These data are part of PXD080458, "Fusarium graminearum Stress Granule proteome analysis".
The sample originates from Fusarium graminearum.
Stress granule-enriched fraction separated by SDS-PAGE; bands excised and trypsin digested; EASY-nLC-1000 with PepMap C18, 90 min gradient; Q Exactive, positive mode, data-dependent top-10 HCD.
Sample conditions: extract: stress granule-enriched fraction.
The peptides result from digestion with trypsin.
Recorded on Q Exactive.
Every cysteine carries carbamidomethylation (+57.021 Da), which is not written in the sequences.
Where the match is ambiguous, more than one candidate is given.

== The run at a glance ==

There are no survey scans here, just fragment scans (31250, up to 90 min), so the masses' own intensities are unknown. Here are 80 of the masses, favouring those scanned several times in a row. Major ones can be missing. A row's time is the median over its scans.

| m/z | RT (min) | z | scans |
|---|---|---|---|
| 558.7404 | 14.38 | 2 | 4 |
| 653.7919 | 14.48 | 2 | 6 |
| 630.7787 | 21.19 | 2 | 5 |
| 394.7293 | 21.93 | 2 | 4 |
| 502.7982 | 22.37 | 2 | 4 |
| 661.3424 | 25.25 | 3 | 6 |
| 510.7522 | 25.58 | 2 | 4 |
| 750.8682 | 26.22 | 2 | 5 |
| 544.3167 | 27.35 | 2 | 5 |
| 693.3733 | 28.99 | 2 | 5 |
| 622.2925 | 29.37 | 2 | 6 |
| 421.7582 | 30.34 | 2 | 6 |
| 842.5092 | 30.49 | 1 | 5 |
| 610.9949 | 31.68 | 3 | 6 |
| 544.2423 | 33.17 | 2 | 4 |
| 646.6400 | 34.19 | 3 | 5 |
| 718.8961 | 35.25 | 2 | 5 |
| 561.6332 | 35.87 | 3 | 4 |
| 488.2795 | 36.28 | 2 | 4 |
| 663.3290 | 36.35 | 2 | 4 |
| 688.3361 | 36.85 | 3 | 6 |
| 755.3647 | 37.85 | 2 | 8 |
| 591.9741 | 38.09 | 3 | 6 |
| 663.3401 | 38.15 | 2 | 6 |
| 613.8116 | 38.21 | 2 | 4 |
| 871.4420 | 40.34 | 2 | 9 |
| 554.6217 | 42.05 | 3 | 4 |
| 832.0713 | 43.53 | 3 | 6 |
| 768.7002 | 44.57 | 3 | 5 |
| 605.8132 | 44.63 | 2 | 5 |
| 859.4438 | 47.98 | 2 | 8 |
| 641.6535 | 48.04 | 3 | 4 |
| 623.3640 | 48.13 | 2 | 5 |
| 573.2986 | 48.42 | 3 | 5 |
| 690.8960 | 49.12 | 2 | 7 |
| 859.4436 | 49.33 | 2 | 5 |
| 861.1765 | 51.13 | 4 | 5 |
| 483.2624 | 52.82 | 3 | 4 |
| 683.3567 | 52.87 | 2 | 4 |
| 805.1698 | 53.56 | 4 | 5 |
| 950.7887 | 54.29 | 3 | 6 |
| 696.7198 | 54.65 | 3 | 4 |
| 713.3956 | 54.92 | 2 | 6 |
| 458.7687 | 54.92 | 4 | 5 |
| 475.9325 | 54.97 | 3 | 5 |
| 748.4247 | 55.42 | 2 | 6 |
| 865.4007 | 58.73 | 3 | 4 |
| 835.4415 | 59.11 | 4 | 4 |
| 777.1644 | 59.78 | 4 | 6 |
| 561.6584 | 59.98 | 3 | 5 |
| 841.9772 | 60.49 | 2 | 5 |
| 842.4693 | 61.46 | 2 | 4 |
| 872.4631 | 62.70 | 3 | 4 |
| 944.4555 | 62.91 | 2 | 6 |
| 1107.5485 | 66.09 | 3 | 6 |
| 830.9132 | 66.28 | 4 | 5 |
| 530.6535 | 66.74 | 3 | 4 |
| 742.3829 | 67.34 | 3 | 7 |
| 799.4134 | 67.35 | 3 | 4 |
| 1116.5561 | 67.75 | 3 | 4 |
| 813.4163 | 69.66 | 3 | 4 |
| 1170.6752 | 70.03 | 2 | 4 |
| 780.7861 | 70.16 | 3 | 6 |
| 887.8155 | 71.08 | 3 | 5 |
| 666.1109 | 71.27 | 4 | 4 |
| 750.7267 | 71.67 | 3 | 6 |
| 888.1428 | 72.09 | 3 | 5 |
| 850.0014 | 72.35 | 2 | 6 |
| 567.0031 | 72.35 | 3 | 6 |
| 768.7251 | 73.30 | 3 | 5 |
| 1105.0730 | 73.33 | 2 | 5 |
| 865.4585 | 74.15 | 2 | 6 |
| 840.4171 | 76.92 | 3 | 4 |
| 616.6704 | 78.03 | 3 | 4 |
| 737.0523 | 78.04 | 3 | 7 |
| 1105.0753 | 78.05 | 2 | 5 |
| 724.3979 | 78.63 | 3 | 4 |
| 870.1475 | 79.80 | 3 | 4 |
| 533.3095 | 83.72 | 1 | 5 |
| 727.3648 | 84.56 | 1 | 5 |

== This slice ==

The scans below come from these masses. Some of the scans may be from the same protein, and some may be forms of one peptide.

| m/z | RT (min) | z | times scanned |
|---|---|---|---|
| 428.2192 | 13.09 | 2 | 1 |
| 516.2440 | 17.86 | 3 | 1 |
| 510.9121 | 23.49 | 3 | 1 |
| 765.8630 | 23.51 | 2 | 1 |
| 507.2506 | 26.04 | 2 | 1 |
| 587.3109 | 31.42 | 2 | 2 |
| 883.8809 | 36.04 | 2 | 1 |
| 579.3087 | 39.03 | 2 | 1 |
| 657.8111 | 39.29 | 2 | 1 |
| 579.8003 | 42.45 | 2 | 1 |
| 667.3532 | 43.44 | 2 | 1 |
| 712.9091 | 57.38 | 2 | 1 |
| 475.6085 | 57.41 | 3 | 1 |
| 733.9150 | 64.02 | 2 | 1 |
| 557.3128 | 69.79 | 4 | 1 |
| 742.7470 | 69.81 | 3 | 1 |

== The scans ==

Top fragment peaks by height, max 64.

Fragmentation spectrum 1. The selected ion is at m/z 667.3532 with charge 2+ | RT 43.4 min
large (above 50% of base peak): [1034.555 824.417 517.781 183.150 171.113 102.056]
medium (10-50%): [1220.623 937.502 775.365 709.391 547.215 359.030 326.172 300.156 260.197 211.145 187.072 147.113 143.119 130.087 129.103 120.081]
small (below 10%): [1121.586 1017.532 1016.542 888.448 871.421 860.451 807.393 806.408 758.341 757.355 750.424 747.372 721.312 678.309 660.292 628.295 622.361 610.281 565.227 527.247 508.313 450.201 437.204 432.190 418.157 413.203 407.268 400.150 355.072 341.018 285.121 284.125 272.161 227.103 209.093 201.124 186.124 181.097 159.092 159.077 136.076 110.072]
Matched peaks:
102.06: E immonium
120.08: F immonium
129.10: y1-H2O
130.09: y1-NH3
143.12: a2
147.11: y1
159.08: internal GE-CO
171.11: b2
183.15: internal PL-CO
187.07: internal GE
209.09: internal EP-H2O
211.15: internal PL
227.10: internal EP
260.20: y2
272.16: a3
284.13: internal GEP
300.16: b3
326.17: internal PLD
407.27: y3
413.20: internal PLDS
418.16: internal DSNT
450.20: internal SNTF
508.31: y4
517.78: y9++
527.25: internal PLDSN
622.36: y5
628.30: internal PLDSNT
709.39: y6
806.41: y7-H2O
807.39: y7-NH3
824.42: y7
937.50: y8
1016.54: y9-H2O
1017.53: y9-NH3
1034.56: y9
1220.62: y11
Ranked matches:
* LGEPLDSNTFIK, 99%

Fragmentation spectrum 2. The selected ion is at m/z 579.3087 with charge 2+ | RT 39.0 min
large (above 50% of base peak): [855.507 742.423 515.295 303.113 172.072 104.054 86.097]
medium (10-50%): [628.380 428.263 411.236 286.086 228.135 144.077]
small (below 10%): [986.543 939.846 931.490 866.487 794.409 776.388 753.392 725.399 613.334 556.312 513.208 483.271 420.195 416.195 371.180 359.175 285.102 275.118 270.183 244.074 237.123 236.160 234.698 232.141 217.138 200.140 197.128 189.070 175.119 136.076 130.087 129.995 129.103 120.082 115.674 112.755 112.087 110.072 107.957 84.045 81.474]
Matched peaks:
86.10: L/I immonium
104.05: M immonium
112.09: R-NH3 immonium
144.08: a2
172.07: b2
175.12: y1
189.07: internal GM
197.13: internal PV
200.14: internal IN-CO
228.14: internal IN
232.14: y2
275.12: a3
285.10: b3-H2O
286.09: b3-NH3
303.11: b3
359.18: internal MIN
411.24: y4-NH3
416.20: b4
428.26: y4
515.30: y5
628.38: y6
725.40: y7-NH3
742.42: y7
855.51: y8
986.54: y9
Ranked matches:
* NGMINISPVGR, 99%

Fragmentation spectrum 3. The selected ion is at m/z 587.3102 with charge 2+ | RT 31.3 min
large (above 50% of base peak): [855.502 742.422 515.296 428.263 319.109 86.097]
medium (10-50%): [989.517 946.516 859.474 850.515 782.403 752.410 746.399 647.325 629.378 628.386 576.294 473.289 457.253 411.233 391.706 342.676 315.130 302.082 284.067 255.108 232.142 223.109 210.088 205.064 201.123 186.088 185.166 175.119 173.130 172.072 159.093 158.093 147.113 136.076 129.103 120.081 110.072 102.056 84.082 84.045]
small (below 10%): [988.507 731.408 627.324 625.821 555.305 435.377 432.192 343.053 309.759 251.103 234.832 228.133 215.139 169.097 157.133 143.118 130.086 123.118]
Compared with scan 2, the neutral mass is about 16.00 Da heavier. Recurring here: that scan's b2, y1, y2, y4, y5, y6, y7 and y8. Shifted by that mass: that scan's b3 to 319.11, b4 to 432.19.
Matched peaks:
86.10: L/I immonium
158.09: y1-NH3
172.07: b2
173.13: internal IS-CO
175.12: y1
201.12: internal IS
205.06: internal GM(+15.99)
228.13: internal IN
232.14: y2
255.11: b3-CH4SO
302.08: b3-NH3
319.11: b3
411.23: y4-NH3
428.26: y4
432.19: b4
515.30: y5
555.31: p-CH4SO++
628.39: y6
742.42: y7
855.50: y8
Ranked matches:
* NGM(+15.99)INISPVGR, 90%

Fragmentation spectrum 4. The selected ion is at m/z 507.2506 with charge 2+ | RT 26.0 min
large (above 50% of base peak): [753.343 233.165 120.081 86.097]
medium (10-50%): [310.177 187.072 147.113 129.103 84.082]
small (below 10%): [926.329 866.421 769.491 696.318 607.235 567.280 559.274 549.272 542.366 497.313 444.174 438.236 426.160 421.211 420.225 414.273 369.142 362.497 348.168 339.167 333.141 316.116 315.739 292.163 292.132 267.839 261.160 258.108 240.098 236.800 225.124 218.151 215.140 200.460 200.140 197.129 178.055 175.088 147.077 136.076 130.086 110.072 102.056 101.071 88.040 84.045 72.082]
Matched peaks:
84.05: E-H2O immonium
84.08: K-NH3 immonium
86.10: L/I immonium
101.07: Q immonium
102.06: E immonium
120.08: F immonium
129.10: y1-H2O
130.09: y1-NH3
136.08: Y immonium
147.11: y1
187.07: internal GE
233.17: a2
240.10: internal EQ-H2O
258.11: internal EQ
261.16: b2
292.13: internal QY
310.18: y2
316.12: internal GEE
420.23: y3-H2O
421.21: y3-NH3
438.24: y3
444.17: internal GEEQ
549.27: y4-H2O
567.28: y4
696.32: y5
753.34: y6
866.42: y7
Ranked matches:
* FIGEEQYK, 99%

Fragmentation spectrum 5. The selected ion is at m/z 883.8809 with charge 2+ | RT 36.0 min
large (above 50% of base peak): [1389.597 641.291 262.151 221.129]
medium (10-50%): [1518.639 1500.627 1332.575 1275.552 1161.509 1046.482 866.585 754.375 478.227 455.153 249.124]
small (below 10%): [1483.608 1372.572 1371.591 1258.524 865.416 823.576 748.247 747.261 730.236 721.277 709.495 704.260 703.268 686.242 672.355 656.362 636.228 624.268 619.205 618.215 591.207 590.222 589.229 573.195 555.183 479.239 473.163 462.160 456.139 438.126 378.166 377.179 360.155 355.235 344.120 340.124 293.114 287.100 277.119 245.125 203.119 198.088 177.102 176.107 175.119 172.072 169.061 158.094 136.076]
Matched peaks:
136.08: Y immonium
158.09: y1-NH3
172.07: internal GN
175.12: y1
221.13: a2
245.13: y2-NH3
249.12: b2
262.15: y2
277.12: internal FE
287.10: internal GND
293.11: internal YE
344.12: internal GGND
360.16: b3-H2O
377.18: y3
378.17: b3
478.23: y4
589.23: b6-NH3
624.27: y5-NH3
641.29: y5
703.27: b7-H2O
704.26: b7-NH3
721.28: b7
754.38: y6
1046.48: y8
1161.51: y9
1258.52: y10-NH3
1275.55: y10
1332.58: y11
1371.59: y12-H2O
1372.57: b12-H2O
1389.60: y12
1500.63: y13-H2O
1518.64: y13
Ranked matches:
* TFEGGNDYEIYTDSR, 99%

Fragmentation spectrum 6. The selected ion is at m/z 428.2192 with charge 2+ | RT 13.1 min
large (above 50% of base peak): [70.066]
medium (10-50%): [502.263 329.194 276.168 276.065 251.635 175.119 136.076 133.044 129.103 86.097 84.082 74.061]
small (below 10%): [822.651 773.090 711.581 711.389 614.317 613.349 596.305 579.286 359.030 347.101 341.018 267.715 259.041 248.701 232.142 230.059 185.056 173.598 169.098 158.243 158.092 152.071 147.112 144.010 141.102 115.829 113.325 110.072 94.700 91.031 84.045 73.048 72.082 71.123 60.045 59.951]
Matched peaks: -
Ranked matches: not identified

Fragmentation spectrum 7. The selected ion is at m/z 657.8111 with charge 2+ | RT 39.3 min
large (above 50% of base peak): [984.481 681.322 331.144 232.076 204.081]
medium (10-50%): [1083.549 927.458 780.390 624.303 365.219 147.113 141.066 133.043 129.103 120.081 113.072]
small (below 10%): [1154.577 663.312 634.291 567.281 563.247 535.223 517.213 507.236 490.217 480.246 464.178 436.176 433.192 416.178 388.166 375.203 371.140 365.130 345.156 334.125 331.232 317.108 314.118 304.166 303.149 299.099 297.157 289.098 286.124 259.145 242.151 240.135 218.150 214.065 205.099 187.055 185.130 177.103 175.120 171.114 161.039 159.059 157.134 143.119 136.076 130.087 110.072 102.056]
Matched peaks:
120.08: F immonium
129.10: y1-H2O
130.09: y1-NH3
133.04: a1
143.12: internal AV-CO
147.11: y1
171.11: internal AV
177.10: internal GF-CO
204.08: a2
205.10: internal GF
214.07: b2-H2O
218.15: y2
232.08: b2
303.15: a3
304.17: internal VGF
317.11: internal GGSD
331.14: b3
365.22: y3
375.20: internal AVGF
388.17: b4
480.25: y4
567.28: y5
624.30: y6
663.31: y7-H2O
681.32: y7
780.39: y8
927.46: y9
984.48: y10
1083.55: y11
1154.58: y12
Ranked matches:
* CAVGFVGGSDFAK, 99%

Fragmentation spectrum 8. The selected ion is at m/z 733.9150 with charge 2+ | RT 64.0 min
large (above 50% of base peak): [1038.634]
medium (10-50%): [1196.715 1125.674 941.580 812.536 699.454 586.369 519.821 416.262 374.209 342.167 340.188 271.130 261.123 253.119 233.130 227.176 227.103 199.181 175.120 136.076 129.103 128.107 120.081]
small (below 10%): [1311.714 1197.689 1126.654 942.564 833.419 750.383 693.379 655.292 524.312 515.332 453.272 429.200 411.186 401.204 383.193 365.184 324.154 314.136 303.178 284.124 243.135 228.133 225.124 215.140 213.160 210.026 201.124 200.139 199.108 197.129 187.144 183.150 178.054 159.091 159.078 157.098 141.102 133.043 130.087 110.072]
Matched peaks:
128.11: a1
159.08: internal AS
175.12: y1
199.11: internal PE-CO
199.18: internal IL-CO
213.16: internal VL
227.10: internal PE
227.18: internal IL
243.14: a2
253.12: b2-H2O
271.13: b2
303.18: y2
314.14: internal SPE
324.15: b3-H2O
340.19: internal PEI
342.17: b3
401.20: a4
411.19: b4-H2O
416.26: y3
429.20: b4
453.27: internal PEIL
515.33: y4
519.82: y9++
524.31: internal PEILA
586.37: y5
655.29: b6
699.45: y6
812.54: y7
941.58: y8
1038.63: y9
1125.67: y10
1196.72: y11
Ranked matches:
* (+42.01)-LDASPEILAVLQR, 80%

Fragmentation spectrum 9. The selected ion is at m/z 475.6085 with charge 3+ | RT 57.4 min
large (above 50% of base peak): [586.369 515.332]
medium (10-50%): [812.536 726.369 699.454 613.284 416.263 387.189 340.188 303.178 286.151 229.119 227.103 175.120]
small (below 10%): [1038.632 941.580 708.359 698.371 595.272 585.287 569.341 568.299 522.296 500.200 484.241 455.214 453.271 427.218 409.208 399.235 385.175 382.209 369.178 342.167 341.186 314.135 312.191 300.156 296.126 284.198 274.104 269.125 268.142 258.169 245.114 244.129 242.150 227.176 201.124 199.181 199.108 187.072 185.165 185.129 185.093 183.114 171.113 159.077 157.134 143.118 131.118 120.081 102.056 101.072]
Matched peaks:
101.07: Q immonium
102.06: E immonium
143.12: internal AV-CO
157.13: internal LA-CO
159.08: internal AS
171.11: internal AV
175.12: y1
185.09: internal SP
185.13: internal LA
187.07: internal DA
199.11: internal PE-CO
199.18: internal IL-CO
201.12: a2
227.10: internal PE
227.18: internal IL
229.12: b2
242.15: internal LQ
258.17: y4++
274.10: internal DAS
284.20: internal LAV
286.15: y2-NH3
296.13: internal SPE-H2O
300.16: b3
303.18: y2
314.14: internal SPE
340.19: internal PEI
369.18: b4-H2O
385.18: internal ASPE
387.19: b4
399.24: y3-NH3
416.26: y3
427.22: internal SPEI
453.27: internal PEIL
484.24: b5
515.33: y4
569.34: y5-NH3
585.29: a6
586.37: y5
595.27: b6-H2O
613.28: b6
698.37: a7
699.45: y6
708.36: b7-H2O
726.37: b7
812.54: y7
941.58: y8
1038.63: y9
Ranked matches:
* LDASPEILAVLQR, 99%

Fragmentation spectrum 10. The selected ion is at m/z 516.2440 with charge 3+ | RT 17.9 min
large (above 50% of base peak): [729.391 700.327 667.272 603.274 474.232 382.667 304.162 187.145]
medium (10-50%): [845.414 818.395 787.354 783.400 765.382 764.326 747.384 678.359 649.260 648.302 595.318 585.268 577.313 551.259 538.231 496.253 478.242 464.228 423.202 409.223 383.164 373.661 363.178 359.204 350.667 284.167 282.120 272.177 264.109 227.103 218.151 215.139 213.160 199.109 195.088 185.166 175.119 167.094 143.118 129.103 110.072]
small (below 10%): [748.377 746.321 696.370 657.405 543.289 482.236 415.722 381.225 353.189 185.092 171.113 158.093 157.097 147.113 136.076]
Matched peaks:
110.07: H immonium
143.12: internal IG-CO
157.10: internal SP-CO
158.09: y1-NH3
167.09: internal GH-CO
171.11: internal IG
175.12: y1
185.09: internal SP
187.15: a2
195.09: internal GH
199.11: internal PE-CO
215.14: b2
227.10: internal PE
264.11: internal GHS-H2O
282.12: internal GHS
350.67: y6-CH4SO++
359.20: y3-CH4SO
373.66: y6-H2O++
381.23: a4
382.67: y6++
409.22: b4
423.20: y3
474.23: y4-CH4SO
478.24: b5-H2O
496.25: b5
538.23: y4
577.31: b6-H2O
595.32: b6
603.27: y5-CH4SO
649.26: y5-H2O
667.27: y5
678.36: b7-H2O
696.37: b7
700.33: y6-CH4SO
746.32: y6-H2O
764.33: y6
783.40: b8
787.35: y7-CH4SO
Ranked matches:
* TIGHSVTSPEDTM(+15.99)R, 99%

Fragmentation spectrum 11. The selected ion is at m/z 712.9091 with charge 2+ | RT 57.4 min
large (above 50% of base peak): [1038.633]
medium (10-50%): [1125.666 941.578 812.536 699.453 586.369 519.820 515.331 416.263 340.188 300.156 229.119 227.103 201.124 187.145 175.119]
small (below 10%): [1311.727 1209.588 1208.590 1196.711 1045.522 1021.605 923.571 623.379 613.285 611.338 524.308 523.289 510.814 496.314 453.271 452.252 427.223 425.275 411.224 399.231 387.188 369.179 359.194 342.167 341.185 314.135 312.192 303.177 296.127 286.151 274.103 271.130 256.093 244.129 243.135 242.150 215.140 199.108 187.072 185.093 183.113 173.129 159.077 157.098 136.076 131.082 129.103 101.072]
The same neutral mass as scan 9, at another charge and at about the same time. Shared peaks include scan 9's y2, y3, y4, y5, y6, y7, y8 and y9.
Matched peaks:
101.07: Q immonium
131.08: internal AS-CO
157.10: internal SP-CO
159.08: internal AS
175.12: y1
185.09: internal SP
187.07: internal DA
199.11: internal PE-CO
201.12: a2
215.14: internal EI-CO
227.10: internal PE
229.12: b2
242.15: internal LQ
243.14: internal EI
256.09: internal DAS-H2O
274.10: internal DAS
286.15: y2-NH3
296.13: internal SPE-H2O
300.16: b3
303.18: y2
314.14: internal SPE
340.19: internal PEI
359.19: a4
369.18: b4-H2O
387.19: b4
416.26: y3
427.22: internal SPEI
453.27: internal PEIL
510.81: y9-H2O++
515.33: y4
519.82: y9++
524.31: internal PEILA
586.37: y5
613.29: b6
623.38: internal PEILAV
699.45: y6
812.54: y7
923.57: y8-H2O
941.58: y8
1021.61: y9-NH3
1038.63: y9
1125.67: y10
1196.71: y11
1311.73: y12
Ranked matches:
* LDASPEILAVLQR, 99%

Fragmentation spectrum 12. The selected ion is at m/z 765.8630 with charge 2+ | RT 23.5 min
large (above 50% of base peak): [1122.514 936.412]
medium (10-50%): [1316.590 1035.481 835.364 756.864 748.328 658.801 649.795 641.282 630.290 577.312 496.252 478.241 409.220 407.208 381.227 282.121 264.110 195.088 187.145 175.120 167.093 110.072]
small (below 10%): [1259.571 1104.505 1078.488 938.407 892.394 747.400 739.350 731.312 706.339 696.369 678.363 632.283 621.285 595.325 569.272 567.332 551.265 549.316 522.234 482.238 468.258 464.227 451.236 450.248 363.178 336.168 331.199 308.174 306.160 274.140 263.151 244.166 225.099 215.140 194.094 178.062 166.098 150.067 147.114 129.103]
Relative to scan 10, this peptide measures about 16.00 Da lighter. Recurring here: that scan's b2, b4, b5, b6, b7 and y1. Shifted by that mass: scan 10's y3 to 407.21, y4 to 522.23, y6 to 748.33.
Matched peaks:
110.07: H immonium
167.09: internal GH-CO
175.12: y1
187.15: a2
195.09: internal GH
215.14: b2
225.10: internal HS
244.17: a3
264.11: internal GHS-H2O
282.12: internal GHS
306.16: y2
308.17: internal IGH
381.23: a4
407.21: y3
409.22: b4
468.26: a5
478.24: b5-H2O
496.25: b5
522.23: y4
577.31: b6-H2O
595.33: b6
621.29: y11-H2O++
630.29: y11++
649.80: y12-H2O++
658.80: y12++
678.36: b7-H2O
696.37: b7
706.34: y13-H2O++
748.33: y6
756.86: p-H2O++
835.36: y7
936.41: y8
1035.48: y9
1104.51: y10-H2O
1122.51: y10
1259.57: y11
1316.59: y12
Ranked matches:
* TIGHSVTSPEDTMR, 99%

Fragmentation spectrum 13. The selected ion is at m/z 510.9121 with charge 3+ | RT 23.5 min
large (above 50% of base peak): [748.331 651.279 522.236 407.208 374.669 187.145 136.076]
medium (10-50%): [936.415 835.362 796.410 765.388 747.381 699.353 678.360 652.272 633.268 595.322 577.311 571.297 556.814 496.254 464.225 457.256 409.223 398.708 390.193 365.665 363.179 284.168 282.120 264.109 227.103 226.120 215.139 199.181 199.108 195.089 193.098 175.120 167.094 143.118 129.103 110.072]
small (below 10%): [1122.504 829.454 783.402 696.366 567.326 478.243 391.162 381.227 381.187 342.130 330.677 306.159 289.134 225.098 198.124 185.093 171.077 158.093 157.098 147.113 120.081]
Same neutral mass as scan 12, in a different charge state and at about the same time. Shared peaks include scan 12's y1, y2, y3, y4, y6, y7, y8 and y10.
Matched peaks:
110.07: H immonium
157.10: internal SP-CO
158.09: y1-NH3
167.09: internal GH-CO
175.12: y1
185.09: internal SP
187.15: a2
195.09: internal GH
199.11: internal PE-CO
215.14: b2
225.10: internal HS
227.10: internal PE
264.11: internal GHS-H2O
282.12: internal GHS
289.13: y2-NH3
306.16: y2
342.13: internal PED
365.67: y6-H2O++
374.67: y6++
381.19: internal GHSV
381.23: a4
407.21: y3
409.22: b4
478.24: b5-H2O
496.25: b5
522.24: y4
567.33: a6
577.31: b6-H2O
595.32: b6
633.27: y5-H2O
651.28: y5
678.36: b7-H2O
696.37: b7
748.33: y6
765.39: b8-H2O
783.40: b8
835.36: y7
936.42: y8
1122.50: y10
Ranked matches:
* TIGHSVTSPEDTMR, 99%
Likely also present: LLPQNPANR, 2+, precursor 511.79. Ions: y4 457.26, y5 571.30, y6 699.35, y7 796.41

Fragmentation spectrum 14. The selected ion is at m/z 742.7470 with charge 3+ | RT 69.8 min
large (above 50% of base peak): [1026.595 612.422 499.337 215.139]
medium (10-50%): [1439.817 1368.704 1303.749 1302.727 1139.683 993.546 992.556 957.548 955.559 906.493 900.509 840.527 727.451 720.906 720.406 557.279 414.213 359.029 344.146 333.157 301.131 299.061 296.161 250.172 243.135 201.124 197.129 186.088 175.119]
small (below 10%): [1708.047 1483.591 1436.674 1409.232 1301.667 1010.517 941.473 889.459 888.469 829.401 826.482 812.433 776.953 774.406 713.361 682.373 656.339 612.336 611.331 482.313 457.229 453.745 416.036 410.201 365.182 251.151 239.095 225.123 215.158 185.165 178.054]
Matched peaks:
175.12: y1
186.09: internal AN
197.13: internal PV
215.14: a2
225.12: b2-H2O
243.14: b2
250.17: y4++
251.15: internal LH
296.16: b3-H2O
301.13: internal HY
333.16: internal ANF
344.15: internal DLD
410.20: b4-H2O
414.21: internal LHY
453.75: b8-H2O++
457.23: internal DLDI
482.31: y4-NH3
499.34: y4
557.28: b5-H2O
612.42: y5
656.34: b6-H2O
720.41: y12++
720.91: y12++ M+1
727.45: y6
776.95: y13++
826.48: y14++
840.53: y7
906.49: b8-H2O
955.56: y8
992.56: y17++
1026.60: y9
1139.68: y10
1368.70: b12-H2O
1439.82: y12
Ranked matches:
* ELANFVLHYIADLDIPVKR, 99%

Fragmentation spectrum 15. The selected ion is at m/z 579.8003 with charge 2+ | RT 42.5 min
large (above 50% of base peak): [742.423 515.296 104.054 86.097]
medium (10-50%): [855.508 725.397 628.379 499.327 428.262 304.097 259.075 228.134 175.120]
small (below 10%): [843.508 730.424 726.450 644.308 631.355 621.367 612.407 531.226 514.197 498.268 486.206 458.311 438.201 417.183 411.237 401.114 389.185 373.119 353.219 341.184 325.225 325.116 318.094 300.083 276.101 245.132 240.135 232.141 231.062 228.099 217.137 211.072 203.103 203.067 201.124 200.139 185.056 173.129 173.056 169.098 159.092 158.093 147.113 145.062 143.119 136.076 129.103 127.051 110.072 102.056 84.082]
Compared with scan 2, this peptide measures about 0.98 Da heavier. The peaks in common include scan 2's y1, y2, y4, y5, y6, y7 and y8. Moved by the same mass: scan 2's b2 to 173.06, b3 to 304.10, b4 to 417.18.
Matched peaks:
86.10: L/I immonium
104.05: M immonium
145.06: a2
158.09: y1-NH3
173.06: b2
173.13: internal IS-CO
175.12: y1
200.14: internal IN-CO
201.12: internal IS
217.14: internal MI-CO
228.13: internal IN
232.14: y2
245.13: internal MI
276.10: a3
304.10: b3
341.18: internal SPVG
389.19: a4
411.24: y4-NH3
417.18: b4
428.26: y4
498.27: y5-NH3
514.20: b5-NH3
515.30: y5
531.23: b5
628.38: y6
644.31: b6
725.40: y7-NH3
742.42: y7
855.51: y8
Ranked matches:
* N(+0.98)GMINISPVGR, 99%

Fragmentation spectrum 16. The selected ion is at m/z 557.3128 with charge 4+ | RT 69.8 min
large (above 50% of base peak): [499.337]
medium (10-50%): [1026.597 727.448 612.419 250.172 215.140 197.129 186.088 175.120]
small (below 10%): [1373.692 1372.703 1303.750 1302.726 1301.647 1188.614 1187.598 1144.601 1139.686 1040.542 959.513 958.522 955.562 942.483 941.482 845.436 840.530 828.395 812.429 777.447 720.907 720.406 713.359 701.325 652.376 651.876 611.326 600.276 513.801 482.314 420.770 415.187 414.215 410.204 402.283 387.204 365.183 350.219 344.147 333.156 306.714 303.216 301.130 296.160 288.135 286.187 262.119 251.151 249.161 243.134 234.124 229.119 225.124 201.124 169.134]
The same neutral mass as scan 14, in a different charge state and at about the same time. Shared peaks include that scan's y4++, y5, y6, y7, y8, y9, y10 and y12++.
Matched peaks:
169.13: internal PV-CO
175.12: y1
186.09: internal AN
197.13: internal PV
201.12: internal DL-CO
215.14: a2
225.12: b2-H2O
229.12: internal DL
234.12: internal NF-CO
243.13: b2
250.17: y4++
251.15: internal LH
262.12: internal NF
286.19: y2-NH3
296.16: b3-H2O
301.13: internal HY
303.22: y2
306.71: y5++
333.16: internal ANF
344.15: internal DLD
350.22: internal VLH
402.28: y3
410.20: b4-H2O
414.22: internal LHY
420.77: y7++
482.31: y4-NH3
499.34: y4
513.80: y9++
612.42: y5
651.88: y11++
652.38: y11++ M+1
720.41: y12++
720.91: y12++ M+1
727.45: y6
840.53: y7
955.56: y8
1026.60: y9
1139.69: y10
Ranked matches:
* ELANFVLHYIADLDIPVKR, 99%

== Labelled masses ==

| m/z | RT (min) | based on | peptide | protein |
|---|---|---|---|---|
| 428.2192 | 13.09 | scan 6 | not assigned | - |
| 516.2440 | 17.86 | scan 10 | TIGHSVTSPEDTM(+15.99)R | Phosphomannomutase (A0A2H3HBP2) |
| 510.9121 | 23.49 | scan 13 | TIGHSVTSPEDTMR | Phosphomannomutase (A0A2H3HBP2) |
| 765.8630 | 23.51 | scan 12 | TIGHSVTSPEDTMR | Phosphomannomutase (A0A2H3HBP2) |
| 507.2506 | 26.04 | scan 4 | FIGEEQYK | Phosphomannomutase (A0A2H3HBP2) |
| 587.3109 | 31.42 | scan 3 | NGM(+15.99)INISPVGR | Phosphomannomutase (A0A2H3HBP2) |
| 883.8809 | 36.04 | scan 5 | TFEGGNDYEIYTDSR | Phosphomannomutase (A0A2H3HBP2) |
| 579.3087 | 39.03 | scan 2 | NGMINISPVGR | Phosphomannomutase (A0A2H3HBP2) |
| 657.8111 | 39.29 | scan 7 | CAVGFVGGSDFAK | Phosphomannomutase (A0A2H3HBP2) |
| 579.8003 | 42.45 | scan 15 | N(+0.98)GMINISPVGR | Phosphomannomutase (A0A2H3HBP2) |
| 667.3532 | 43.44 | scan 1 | LGEPLDSNTFIK | Phosphomannomutase (A0A2H3HBP2) |
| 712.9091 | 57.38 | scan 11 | LDASPEILAVLQR | Phosphomannomutase (A0A2H3HBP2) |
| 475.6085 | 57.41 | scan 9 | LDASPEILAVLQR | Phosphomannomutase (A0A2H3HBP2) |
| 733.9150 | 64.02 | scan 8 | (+42.01)-LDASPEILAVLQR (uncertain) | Phosphomannomutase (A0A2H3HBP2), if the peptide is right |
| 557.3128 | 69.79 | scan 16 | ELANFVLHYIADLDIPVKR | Phosphomannomutase (A0A2H3HBP2) |
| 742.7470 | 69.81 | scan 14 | ELANFVLHYIADLDIPVKR | Phosphomannomutase (A0A2H3HBP2) |

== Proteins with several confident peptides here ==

- Scans 1, 2, 3, 4, 5, 7, 9, 10, 11, 12, 13, 14, 15 and 16: 8 peptides of Phosphomannomutase (FUG_LOCUS425964, A0A2H3HBP2, Gibberella zeae). These scans cover residues 34-46, 51-63, 94-132, 140-150 and 234-262 of its 270 residues. Scan 8 may belong here too.